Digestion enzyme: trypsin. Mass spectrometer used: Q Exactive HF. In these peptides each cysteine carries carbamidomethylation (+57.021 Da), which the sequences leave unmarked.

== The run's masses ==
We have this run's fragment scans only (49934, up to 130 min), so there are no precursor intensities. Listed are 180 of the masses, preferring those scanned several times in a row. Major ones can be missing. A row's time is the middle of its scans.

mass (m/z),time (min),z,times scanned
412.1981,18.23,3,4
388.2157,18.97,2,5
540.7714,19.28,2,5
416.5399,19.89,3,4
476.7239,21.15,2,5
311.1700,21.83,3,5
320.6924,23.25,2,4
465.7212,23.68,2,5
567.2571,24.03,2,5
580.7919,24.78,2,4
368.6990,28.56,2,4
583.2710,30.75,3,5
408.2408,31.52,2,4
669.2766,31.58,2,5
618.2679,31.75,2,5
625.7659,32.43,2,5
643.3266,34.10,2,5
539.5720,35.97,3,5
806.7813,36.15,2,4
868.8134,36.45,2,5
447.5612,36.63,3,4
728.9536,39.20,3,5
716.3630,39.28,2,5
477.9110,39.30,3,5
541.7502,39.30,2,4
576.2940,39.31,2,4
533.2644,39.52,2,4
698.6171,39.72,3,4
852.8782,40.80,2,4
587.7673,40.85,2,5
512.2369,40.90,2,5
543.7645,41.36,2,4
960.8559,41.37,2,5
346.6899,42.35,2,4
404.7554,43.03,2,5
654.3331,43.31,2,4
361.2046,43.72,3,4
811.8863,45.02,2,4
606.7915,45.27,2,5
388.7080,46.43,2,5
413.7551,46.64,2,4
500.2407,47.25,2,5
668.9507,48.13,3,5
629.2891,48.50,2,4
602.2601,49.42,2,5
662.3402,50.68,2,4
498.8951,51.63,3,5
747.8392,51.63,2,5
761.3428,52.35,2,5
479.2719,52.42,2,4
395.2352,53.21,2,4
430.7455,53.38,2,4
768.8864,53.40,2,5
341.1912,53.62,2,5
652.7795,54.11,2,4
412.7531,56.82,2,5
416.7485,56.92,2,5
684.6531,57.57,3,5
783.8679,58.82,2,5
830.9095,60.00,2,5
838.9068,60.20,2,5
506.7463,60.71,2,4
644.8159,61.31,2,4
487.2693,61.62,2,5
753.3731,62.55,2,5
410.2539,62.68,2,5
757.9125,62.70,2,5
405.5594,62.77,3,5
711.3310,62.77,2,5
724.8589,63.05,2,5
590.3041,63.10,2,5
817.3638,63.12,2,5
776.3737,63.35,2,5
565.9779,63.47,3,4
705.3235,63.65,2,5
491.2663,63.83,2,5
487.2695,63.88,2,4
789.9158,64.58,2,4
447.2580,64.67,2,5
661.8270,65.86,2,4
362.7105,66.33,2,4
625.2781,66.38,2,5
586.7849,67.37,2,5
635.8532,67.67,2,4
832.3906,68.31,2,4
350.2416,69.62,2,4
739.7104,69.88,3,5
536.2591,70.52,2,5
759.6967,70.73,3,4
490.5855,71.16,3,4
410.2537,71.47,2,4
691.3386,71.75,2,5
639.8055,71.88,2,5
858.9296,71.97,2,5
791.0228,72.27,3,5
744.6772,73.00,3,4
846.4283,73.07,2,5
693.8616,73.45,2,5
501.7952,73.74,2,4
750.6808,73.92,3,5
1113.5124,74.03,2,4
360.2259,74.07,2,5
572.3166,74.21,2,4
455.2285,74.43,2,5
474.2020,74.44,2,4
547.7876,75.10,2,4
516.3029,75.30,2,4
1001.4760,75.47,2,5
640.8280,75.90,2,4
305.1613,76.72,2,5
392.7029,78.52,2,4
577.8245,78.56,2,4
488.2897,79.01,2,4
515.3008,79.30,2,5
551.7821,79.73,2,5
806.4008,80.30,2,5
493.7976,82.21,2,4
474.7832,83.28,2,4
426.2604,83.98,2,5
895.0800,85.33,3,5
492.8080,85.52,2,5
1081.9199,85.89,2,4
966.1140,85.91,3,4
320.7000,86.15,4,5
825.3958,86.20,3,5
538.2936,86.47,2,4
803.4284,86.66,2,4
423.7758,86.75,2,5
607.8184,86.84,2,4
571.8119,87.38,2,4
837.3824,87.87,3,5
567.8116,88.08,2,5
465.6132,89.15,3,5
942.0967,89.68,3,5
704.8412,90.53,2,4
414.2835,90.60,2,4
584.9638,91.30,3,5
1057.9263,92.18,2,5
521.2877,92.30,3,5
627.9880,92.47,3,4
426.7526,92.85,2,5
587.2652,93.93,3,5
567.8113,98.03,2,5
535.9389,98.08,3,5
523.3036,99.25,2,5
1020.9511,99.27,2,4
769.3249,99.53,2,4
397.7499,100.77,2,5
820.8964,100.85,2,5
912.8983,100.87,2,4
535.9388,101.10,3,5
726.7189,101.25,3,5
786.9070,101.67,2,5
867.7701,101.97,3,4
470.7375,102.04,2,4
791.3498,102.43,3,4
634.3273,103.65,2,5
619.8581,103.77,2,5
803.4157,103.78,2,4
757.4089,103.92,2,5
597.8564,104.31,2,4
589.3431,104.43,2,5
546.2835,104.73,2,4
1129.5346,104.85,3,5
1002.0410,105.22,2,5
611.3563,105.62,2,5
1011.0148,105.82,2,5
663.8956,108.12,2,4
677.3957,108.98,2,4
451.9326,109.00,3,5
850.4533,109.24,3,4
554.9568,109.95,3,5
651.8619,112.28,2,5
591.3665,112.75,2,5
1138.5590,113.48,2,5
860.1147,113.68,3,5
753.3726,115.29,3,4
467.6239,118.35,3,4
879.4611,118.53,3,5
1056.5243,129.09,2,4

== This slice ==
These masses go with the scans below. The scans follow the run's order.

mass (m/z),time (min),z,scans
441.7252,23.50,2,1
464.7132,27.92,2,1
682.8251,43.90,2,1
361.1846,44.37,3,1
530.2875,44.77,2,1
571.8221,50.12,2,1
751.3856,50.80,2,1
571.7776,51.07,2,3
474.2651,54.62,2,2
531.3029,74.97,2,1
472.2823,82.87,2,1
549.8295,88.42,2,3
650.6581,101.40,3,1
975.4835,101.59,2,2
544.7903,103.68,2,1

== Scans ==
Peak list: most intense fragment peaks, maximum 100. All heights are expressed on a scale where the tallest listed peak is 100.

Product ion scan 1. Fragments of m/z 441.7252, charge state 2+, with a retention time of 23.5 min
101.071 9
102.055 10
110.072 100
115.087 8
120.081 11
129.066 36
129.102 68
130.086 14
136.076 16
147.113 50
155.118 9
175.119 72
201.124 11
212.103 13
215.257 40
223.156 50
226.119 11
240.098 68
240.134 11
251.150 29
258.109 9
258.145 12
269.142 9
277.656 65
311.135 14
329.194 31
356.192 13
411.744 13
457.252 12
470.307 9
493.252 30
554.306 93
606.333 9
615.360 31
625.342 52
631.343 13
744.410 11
Assignments: {"175.119": "y1", "329.194": "y3", "457.252": "y4", "554.306": "y5", "277.656": "y5++", "625.342": "y6", "258.109": "b2", "269.142": "y5-NH3++", "240.098": "b2-H2O", "311.135": "b3-H2O", "102.055": "a1", "226.119": "int. PQ", "101.071": "immonium Q"}
Peptide call: EQAPQGPR
Probability correct: 0.90

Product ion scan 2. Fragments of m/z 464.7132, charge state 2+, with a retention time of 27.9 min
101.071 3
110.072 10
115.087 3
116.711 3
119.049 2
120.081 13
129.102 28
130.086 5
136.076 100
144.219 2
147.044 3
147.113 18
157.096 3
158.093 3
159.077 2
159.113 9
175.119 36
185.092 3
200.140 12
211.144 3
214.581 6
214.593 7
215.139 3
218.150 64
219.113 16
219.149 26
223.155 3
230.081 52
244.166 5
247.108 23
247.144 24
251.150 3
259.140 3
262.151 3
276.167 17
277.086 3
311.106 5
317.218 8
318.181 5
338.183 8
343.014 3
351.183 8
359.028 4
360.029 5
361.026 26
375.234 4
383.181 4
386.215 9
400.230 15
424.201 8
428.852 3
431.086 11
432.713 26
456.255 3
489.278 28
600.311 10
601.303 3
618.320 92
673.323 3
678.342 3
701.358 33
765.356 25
Assignments: {"175.119": "y1", "276.167": "y2", "375.234": "y3", "489.278": "y4", "618.320": "y5", "765.356": "y6", "383.181": "y6++", "311.106": "b2", "158.093": "y1-NH3", "259.140": "y2-NH3", "600.311": "y5-H2O", "701.358": "y6-CH4SO", "351.183": "y6-CH4SO++", "247.108": "b2-CH4SO", "432.713": "precursor-CH4SO++", "136.076": "immonium Y"}
Peptide call: YM(+15.99)ENVTR
Probability correct: 0.99

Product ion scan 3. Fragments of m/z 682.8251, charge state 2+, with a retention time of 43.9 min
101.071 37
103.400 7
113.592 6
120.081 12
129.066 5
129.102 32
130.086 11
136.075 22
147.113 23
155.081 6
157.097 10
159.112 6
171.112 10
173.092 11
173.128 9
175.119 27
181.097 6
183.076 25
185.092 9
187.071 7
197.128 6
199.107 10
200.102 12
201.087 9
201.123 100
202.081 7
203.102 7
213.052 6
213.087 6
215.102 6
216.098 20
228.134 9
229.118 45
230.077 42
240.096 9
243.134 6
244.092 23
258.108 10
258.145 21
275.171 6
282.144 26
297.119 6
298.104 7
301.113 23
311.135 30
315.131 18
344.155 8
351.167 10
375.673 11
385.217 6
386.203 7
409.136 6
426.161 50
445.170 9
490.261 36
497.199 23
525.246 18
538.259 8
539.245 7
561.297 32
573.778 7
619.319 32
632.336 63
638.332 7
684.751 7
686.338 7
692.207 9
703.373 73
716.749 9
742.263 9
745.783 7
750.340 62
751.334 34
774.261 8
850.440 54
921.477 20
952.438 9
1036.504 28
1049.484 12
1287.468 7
Assignments: {"147.113": "y1", "275.171": "y2", "490.261": "y4", "561.297": "y5", "632.336": "y6", "703.373": "y7", "850.440": "y8", "921.477": "y9", "1036.504": "y10", "201.087": "b2", "129.102": "y1-H2O", "130.086": "y1-NH3", "258.145": "y2-NH3", "385.217": "y3-H2O", "386.203": "y3-NH3", "573.778": "y11-H2O++", "183.076": "b2-H2O", "311.135": "b3-H2O", "426.161": "b4-H2O", "497.199": "b5-H2O", "173.092": "a2", "315.131": "int. AQD", "344.155": "int. SQQ", "101.071": "immonium Q", "120.081": "immonium F"}
Peptide call: EAQDAFAAASQQK
Probability correct: 0.99

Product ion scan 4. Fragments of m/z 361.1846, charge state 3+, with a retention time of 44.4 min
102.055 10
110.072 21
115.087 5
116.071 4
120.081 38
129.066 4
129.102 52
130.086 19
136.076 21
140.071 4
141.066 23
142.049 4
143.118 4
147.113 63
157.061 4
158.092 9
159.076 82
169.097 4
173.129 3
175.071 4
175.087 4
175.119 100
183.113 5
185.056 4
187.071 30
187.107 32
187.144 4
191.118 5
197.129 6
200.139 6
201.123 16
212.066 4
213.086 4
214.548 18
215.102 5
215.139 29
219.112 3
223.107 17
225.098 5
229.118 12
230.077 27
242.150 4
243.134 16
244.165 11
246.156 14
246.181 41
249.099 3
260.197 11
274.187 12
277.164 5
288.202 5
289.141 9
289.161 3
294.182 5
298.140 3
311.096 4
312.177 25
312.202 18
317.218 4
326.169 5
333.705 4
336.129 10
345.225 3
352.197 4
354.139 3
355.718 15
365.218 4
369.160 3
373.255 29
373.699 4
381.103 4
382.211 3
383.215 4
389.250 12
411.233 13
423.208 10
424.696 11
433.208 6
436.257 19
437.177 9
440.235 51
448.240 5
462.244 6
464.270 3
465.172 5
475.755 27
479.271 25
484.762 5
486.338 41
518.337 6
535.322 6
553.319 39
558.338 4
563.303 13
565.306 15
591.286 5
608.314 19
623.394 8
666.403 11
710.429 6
Assignments: {"175.119": "y1", "312.177": "y2", "440.235": "y3", "553.319": "y4", "277.164": "y4++", "666.403": "y5", "333.705": "y5++", "448.240": "y7++", "187.071": "b2", "158.092": "y1-NH3", "423.208": "y3-NH3", "382.211": "y6-NH3++", "159.076": "a2", "110.072": "immonium H"}
Peptide call: DADNLLQHR
Probability correct: 0.99
Probably co-isolated: LEESHIVVR (3+, m/z 361.20): b2 243.134, y2 274.187, y3 373.255, y4 486.338, y5 623.394, y6 710.429

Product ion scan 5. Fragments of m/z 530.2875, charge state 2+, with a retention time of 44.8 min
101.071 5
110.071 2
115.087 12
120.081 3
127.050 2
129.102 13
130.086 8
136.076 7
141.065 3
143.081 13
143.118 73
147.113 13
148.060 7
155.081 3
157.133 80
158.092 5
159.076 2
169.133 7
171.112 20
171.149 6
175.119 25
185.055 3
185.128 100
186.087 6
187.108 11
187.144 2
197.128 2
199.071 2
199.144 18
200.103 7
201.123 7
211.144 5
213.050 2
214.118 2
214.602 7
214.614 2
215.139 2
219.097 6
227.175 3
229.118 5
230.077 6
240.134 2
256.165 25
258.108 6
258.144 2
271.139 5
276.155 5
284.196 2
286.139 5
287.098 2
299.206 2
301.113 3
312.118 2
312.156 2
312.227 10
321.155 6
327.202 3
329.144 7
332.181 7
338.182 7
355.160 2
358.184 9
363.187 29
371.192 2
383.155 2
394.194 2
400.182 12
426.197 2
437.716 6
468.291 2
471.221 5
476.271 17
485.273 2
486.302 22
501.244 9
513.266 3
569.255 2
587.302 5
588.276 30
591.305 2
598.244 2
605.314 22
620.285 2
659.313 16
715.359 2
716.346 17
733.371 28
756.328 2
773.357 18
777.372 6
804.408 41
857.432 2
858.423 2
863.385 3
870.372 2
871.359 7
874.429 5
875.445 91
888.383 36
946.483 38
Assignments: {"147.113": "y1", "276.155": "y2", "363.187": "y3", "476.271": "y4", "605.314": "y5", "733.371": "y6", "804.408": "y7", "875.445": "y8", "946.483": "y9", "185.128": "b2", "256.165": "b3", "327.202": "b4", "129.102": "y1-H2O", "130.086": "y1-NH3", "258.144": "y2-H2O", "587.302": "y5-H2O", "715.359": "y6-H2O", "716.346": "y6-NH3", "358.184": "y6-H2O++", "394.194": "y7-NH3++", "857.432": "y8-H2O", "858.423": "y8-NH3", "157.133": "a2", "299.206": "a4", "115.087": "int. AA-CO", "143.081": "int. AA", "200.103": "int. AQ", "201.123": "int. LS", "214.118": "int. AAA", "258.108": "int. QE", "271.139": "int. AAQ", "329.144": "int. AQE", "371.192": "int. QEL", "101.071": "immonium Q"}
Peptide call: LAAAQELSEK
Probability correct: 0.99
Probably co-isolated: GIDNASYYR (2+, m/z 529.75): b2 171.112, y1 175.119, b3 286.139, y2 338.182, b4 400.182, b5 471.221, y3 501.244, y4 588.276, y5 659.313, y6 773.357, y7 888.383

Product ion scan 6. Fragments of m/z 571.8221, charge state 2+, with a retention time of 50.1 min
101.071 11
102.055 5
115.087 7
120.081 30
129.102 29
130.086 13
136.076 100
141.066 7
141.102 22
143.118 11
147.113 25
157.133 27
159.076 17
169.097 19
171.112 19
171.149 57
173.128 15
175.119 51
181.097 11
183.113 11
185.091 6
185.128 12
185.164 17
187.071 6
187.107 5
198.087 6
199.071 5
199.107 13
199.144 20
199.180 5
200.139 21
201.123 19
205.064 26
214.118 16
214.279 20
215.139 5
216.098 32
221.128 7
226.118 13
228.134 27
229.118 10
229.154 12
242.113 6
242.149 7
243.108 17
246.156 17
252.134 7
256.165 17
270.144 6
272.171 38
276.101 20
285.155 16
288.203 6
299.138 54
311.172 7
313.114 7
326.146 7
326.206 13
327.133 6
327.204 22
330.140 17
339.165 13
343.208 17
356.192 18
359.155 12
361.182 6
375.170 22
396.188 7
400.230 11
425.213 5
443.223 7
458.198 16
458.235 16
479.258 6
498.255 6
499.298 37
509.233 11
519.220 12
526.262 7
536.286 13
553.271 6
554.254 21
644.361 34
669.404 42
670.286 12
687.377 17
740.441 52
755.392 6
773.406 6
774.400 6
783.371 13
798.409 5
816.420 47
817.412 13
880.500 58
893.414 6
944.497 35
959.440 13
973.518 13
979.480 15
Assignments: {"175.119": "y1", "272.171": "y2", "343.208": "y3", "499.298": "y5", "669.404": "y7", "740.441": "y8", "944.497": "y10", "199.144": "b2", "256.165": "b3", "880.500": "y10-CH4SO", "171.149": "a2", "228.134": "int. VAG", "242.149": "int. AVA", "276.101": "int. GM(+15.99)A", "327.204": "int. VAGV", "375.170": "int. VGM(+15.99)A"}
Peptide call: VVGM(+15.99)AVAGVAPR
Probability correct: 0.99

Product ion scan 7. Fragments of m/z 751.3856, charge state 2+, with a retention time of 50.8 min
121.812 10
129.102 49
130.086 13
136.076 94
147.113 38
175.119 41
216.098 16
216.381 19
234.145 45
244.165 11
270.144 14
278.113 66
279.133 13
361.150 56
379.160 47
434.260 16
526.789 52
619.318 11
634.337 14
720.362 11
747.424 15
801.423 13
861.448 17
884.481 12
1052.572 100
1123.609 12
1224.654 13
Assignments: {"147.113": "y1", "234.145": "y2", "434.260": "y4", "634.337": "y6", "747.424": "y7", "884.481": "y8", "1052.572": "y10", "526.789": "y10++", "1123.609": "y11", "1224.654": "y12", "278.113": "b2", "379.160": "b3", "129.102": "y1-H2O", "130.086": "y1-NH3", "361.150": "b3-H2O", "216.098": "int. NT", "270.144": "int. TAP", "619.318": "int. PAHIAE", "136.076": "immonium Y"}
Peptide call: YNTAPAHIAETVSK
Probability correct: 0.99

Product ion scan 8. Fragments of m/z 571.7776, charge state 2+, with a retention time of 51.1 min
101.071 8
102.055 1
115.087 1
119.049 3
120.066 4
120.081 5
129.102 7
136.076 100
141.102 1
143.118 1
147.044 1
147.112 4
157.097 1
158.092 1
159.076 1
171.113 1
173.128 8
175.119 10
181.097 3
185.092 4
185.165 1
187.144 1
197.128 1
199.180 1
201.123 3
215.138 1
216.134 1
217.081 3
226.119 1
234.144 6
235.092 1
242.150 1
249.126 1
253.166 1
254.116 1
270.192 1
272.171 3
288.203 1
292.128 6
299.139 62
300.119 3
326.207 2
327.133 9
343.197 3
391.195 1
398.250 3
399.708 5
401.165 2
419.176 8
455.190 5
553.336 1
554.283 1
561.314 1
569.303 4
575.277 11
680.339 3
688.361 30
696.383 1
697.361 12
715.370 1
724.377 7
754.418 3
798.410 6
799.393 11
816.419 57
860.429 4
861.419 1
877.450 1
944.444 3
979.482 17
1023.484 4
Assignments: {"120.066": "y1", "235.092": "y2", "419.176": "y4", "575.277": "y5", "688.361": "y6", "816.419": "y7", "979.482": "y8", "327.133": "b2", "455.190": "b3", "724.377": "b5", "1023.484": "b8", "102.055": "y1-H2O", "217.081": "y2-H2O", "401.165": "y4-H2O", "798.410": "y7-H2O", "799.393": "y7-NH3", "399.708": "y7-H2O++", "299.139": "a2", "696.383": "a5", "157.097": "int. PS-CO", "185.092": "int. PS", "242.150": "int. QL", "270.192": "int. LR", "292.128": "int. YQ", "300.119": "int. PSD", "398.250": "int. QLR", "561.314": "int. YQLR", "101.071": "immonium Q", "136.076": "immonium Y"}
Peptide call: YYQLRPSDT
Probability correct: 0.99

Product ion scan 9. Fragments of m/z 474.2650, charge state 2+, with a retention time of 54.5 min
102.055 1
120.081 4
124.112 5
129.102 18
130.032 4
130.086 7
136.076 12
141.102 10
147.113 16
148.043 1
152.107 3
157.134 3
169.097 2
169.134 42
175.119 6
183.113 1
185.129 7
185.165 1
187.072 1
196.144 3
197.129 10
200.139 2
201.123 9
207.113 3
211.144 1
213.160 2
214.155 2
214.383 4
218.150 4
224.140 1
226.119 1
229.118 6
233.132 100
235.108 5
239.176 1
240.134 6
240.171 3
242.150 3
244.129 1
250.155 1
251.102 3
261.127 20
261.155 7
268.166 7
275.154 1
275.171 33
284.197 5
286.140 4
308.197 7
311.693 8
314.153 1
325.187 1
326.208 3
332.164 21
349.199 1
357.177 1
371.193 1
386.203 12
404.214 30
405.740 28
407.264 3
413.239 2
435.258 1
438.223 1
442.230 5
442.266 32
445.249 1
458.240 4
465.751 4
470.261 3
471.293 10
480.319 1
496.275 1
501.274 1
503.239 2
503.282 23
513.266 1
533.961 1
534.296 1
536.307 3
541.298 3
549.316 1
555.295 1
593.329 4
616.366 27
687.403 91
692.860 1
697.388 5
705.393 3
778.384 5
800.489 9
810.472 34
Assignments: {"147.113": "y1", "218.150": "y2", "275.171": "y3", "404.214": "y4", "503.282": "y5", "616.366": "y6", "687.403": "y7", "800.489": "y8", "261.127": "b2", "332.164": "b3", "445.249": "b4", "129.102": "y1-H2O", "130.086": "y1-NH3", "200.139": "y2-H2O", "201.123": "y2-NH3", "386.203": "y4-H2O", "197.129": "b2-CH4SO", "268.166": "b3-CH4SO", "314.153": "b3-H2O", "480.319": "b5-CH4SO", "233.132": "a2", "442.266": "precursor-CH4SO++", "465.751": "precursor-NH3++", "157.134": "int. IA-CO", "185.129": "int. IA", "185.165": "int. LV-CO", "187.072": "int. EG", "213.160": "int. LV", "229.118": "int. VE", "284.197": "int. ALV", "286.140": "int. VEG", "357.177": "int. VEGA", "413.239": "int. ALVE", "102.055": "immonium E"}
Peptide call: M(+15.99)IALVEGAK
Probability correct: 0.99

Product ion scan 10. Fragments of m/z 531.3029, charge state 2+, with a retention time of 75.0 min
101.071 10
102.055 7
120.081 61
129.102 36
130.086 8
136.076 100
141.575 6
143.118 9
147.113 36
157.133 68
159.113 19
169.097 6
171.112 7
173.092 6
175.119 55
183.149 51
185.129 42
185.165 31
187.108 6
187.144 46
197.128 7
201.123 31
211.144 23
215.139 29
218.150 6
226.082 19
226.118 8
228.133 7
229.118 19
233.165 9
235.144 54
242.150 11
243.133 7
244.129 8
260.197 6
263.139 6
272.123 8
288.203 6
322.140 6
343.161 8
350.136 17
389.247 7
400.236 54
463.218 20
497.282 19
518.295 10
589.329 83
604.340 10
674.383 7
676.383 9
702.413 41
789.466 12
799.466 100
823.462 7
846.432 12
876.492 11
Assignments: {"175.119": "y1", "288.203": "y2", "389.247": "y3", "518.295": "y4", "589.329": "y5", "702.413": "y6", "799.466": "y7", "400.236": "y7++", "263.139": "b2", "235.144": "a2", "102.055": "immonium E", "136.076": "immonium Y"}
Peptide call: YVPLAETIR
Probability correct: 0.99

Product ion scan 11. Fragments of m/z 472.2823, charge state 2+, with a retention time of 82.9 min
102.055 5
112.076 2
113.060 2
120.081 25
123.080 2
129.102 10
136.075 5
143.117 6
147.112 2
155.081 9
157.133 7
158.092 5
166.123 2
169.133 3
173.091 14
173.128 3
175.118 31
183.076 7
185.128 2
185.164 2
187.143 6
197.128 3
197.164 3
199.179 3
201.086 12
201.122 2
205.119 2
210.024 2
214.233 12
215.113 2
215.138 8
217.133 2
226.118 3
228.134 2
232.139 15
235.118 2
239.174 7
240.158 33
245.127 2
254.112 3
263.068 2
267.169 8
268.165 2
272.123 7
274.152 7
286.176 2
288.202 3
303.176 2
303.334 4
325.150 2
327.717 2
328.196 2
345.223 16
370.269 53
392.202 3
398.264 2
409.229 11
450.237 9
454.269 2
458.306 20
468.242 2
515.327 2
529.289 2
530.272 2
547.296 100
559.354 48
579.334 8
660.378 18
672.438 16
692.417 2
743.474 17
Assignments: {"175.118": "y1", "232.139": "y2", "345.223": "y3", "458.306": "y4", "559.354": "y5", "672.438": "y6", "743.474": "y7", "201.086": "b2", "272.123": "b3", "158.092": "y1-NH3", "215.113": "y2-NH3", "328.196": "y3-NH3", "327.717": "y6-H2O++", "183.076": "b2-H2O", "254.112": "b3-H2O", "468.242": "b5-H2O", "102.055": "a1", "173.091": "a2", "268.165": "int. ALT-H2O", "286.176": "int. ALT"}
Peptide call: EAALTLLGR
Probability correct: 0.99

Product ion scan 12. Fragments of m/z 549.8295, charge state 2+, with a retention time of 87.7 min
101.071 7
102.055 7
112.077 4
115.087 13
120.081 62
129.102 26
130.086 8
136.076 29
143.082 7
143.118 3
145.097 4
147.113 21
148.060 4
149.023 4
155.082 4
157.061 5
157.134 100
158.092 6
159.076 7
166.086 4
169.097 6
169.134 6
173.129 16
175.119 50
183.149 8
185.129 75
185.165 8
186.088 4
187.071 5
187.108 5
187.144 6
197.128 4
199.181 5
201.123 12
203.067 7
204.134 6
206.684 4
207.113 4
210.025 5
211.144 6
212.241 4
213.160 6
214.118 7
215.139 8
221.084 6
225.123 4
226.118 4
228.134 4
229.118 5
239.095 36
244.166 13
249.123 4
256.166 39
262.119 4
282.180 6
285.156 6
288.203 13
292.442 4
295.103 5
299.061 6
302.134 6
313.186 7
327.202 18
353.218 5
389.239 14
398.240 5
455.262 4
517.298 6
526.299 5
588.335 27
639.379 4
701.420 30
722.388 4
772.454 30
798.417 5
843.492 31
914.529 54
Assignments: {"147.113": "y1", "389.239": "y3", "517.298": "y4", "588.335": "y5", "701.420": "y6", "772.454": "y7", "843.492": "y8", "914.529": "y9", "185.129": "b2", "256.166": "b3", "327.202": "b4", "398.240": "b5", "129.102": "y1-H2O", "130.086": "y1-NH3", "157.134": "a2", "115.087": "int. AA-CO", "143.082": "int. AA", "214.118": "int. AAA", "313.186": "int. LAQ", "101.071": "immonium Q", "102.055": "immonium E"}
Peptide call: ALAAALAQIEK
Probability correct: 0.99

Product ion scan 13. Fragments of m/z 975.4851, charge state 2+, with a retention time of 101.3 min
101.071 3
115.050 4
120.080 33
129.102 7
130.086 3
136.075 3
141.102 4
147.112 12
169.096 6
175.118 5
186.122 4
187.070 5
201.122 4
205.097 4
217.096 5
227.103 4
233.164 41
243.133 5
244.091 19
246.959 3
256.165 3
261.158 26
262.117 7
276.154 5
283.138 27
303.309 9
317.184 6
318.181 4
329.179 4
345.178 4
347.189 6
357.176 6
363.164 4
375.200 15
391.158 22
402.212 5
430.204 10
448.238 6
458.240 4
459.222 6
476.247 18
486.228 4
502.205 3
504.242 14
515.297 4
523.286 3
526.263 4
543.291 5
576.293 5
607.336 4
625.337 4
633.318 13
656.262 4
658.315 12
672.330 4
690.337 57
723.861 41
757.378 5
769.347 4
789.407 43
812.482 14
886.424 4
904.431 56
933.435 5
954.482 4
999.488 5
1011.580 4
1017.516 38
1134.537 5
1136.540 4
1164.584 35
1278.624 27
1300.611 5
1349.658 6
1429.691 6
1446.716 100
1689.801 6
Assignments: {"147.112": "y1", "276.154": "y2", "347.189": "y3", "448.238": "y4", "576.293": "y6", "633.318": "y7", "690.337": "y8", "789.407": "y9", "904.431": "y10", "1017.516": "y11", "1164.584": "y12", "1278.624": "y13", "1349.658": "y14", "1446.716": "y15", "723.861": "y15++", "1689.801": "y18", "261.158": "b2", "318.181": "b3", "375.200": "b4", "504.242": "b5", "672.330": "b7", "933.435": "b9", "129.102": "y1-H2O", "130.086": "y1-NH3", "329.179": "y3-H2O", "886.424": "y10-H2O", "1429.691": "y15-NH3", "486.228": "b5-H2O", "769.347": "b8-NH3", "1300.611": "b13-NH3", "233.164": "a2", "476.247": "a5", "115.050": "int. GG", "141.102": "int. PA-CO", "169.096": "int. PA", "187.070": "int. GE", "205.097": "int. FG", "227.103": "int. EP", "244.091": "int. GGE", "262.117": "int. NF", "283.138": "int. PAN", "391.158": "int. FGGE", "430.204": "int. PANF", "543.291": "int. PANFL", "658.315": "int. PANFLD", "120.080": "immonium F"}
Peptide call: LFGGEPANFLDVGGGATAEK
Probability correct: 0.99
Probably co-isolated: AALEGADM(+15.99)VFIAAGM(+15.99)GGGTGTGAAPVVAEVAK (3+, m/z 974.49): b3 256.165, y8 812.482, y11 1011.580, b11 1134.537

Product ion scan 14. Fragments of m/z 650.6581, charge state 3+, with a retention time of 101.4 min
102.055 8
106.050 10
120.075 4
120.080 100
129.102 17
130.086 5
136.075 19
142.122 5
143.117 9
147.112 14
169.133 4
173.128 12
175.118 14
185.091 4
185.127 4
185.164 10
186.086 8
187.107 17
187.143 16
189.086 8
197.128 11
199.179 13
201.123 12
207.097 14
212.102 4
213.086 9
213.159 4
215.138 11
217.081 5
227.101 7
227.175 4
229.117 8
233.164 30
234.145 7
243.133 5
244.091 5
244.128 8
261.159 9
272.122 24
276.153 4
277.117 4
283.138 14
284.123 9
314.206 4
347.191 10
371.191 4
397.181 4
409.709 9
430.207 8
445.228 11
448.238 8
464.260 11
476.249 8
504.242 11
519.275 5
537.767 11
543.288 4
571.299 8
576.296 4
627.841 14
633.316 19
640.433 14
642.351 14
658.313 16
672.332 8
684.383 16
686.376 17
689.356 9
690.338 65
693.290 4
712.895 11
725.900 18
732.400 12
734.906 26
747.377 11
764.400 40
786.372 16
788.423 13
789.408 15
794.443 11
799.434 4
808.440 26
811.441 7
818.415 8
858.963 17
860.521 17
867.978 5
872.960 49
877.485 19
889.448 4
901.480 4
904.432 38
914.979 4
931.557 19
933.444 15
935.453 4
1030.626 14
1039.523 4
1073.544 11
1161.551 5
The same neutral mass as scan 13, at another charge and at about the same time. Recurring here: that scan's y2, y3, y4, y6, y7, y8, y9 and y10.
Assignments: {"147.112": "y1", "276.153": "y2", "347.191": "y3", "448.238": "y4", "519.275": "y5", "576.296": "y6", "633.316": "y7", "690.338": "y8", "789.408": "y9", "904.432": "y10", "261.159": "b2", "504.242": "b5", "672.332": "b7", "786.372": "b8", "933.444": "b9", "1161.551": "b11", "129.102": "y1-H2O", "130.086": "y1-NH3", "233.164": "a2", "476.249": "a5", "186.086": "int. GGA", "244.091": "int. GGE", "244.128": "int. ATA", "272.122": "int. DVG", "283.138": "int. PAN", "284.123": "int. GEP", "430.207": "int. PANF", "543.288": "int. PANFL", "658.313": "int. PANFLD", "102.055": "immonium E", "120.080": "immonium F"}
Peptide call: LFGGEPANFLDVGGGATAEK
Probability correct: 0.99

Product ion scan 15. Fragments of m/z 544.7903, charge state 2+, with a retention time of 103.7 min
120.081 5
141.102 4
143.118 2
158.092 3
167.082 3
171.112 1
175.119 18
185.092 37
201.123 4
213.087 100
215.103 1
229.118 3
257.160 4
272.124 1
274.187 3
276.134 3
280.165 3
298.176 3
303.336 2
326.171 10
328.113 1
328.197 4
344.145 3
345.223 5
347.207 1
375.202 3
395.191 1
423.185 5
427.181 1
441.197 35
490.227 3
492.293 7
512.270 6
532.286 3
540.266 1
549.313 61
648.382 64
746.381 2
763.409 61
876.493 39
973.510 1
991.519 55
Assignments: {"175.119": "y1", "274.187": "y2", "345.223": "y3", "492.293": "y4", "549.313": "y5", "648.382": "y6", "763.409": "y7", "876.493": "y8", "991.519": "y9", "213.087": "b2", "326.171": "b3", "441.197": "b4", "540.266": "b5", "158.092": "y1-NH3", "257.160": "y2-NH3", "328.197": "y3-NH3", "532.286": "y5-NH3", "746.381": "y7-NH3", "973.510": "y9-H2O", "423.185": "b4-H2O", "185.092": "a2", "298.176": "a3", "512.270": "a5", "143.118": "int. AV-CO", "171.112": "int. AV", "201.123": "int. DI-CO", "215.103": "int. DV", "229.118": "int. DI", "272.124": "int. DVG", "276.134": "int. GFA", "344.145": "int. DID", "375.202": "int. VGFA", "120.081": "immonium F"}
Peptide call: PDIDVGFAVR
Probability correct: 0.99

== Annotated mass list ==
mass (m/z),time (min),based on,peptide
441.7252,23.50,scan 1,EQAPQGPR
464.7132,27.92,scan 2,YM(+15.99)ENVTR
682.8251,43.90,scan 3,EAQDAFAAASQQK
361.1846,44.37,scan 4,DADNLLQHR
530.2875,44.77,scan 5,LAAAQELSEK
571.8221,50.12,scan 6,VVGM(+15.99)AVAGVAPR
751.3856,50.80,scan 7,YNTAPAHIAETVSK
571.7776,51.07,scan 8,YYQLRPSDT
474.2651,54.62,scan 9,M(+15.99)IALVEGAK
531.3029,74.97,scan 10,YVPLAETIR
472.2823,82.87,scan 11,EAALTLLGR
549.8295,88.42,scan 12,ALAAALAQIEK
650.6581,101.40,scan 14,LFGGEPANFLDVGGGATAEK
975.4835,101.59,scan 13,LFGGEPANFLDVGGGATAEK
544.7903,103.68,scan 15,PDIDVGFAVR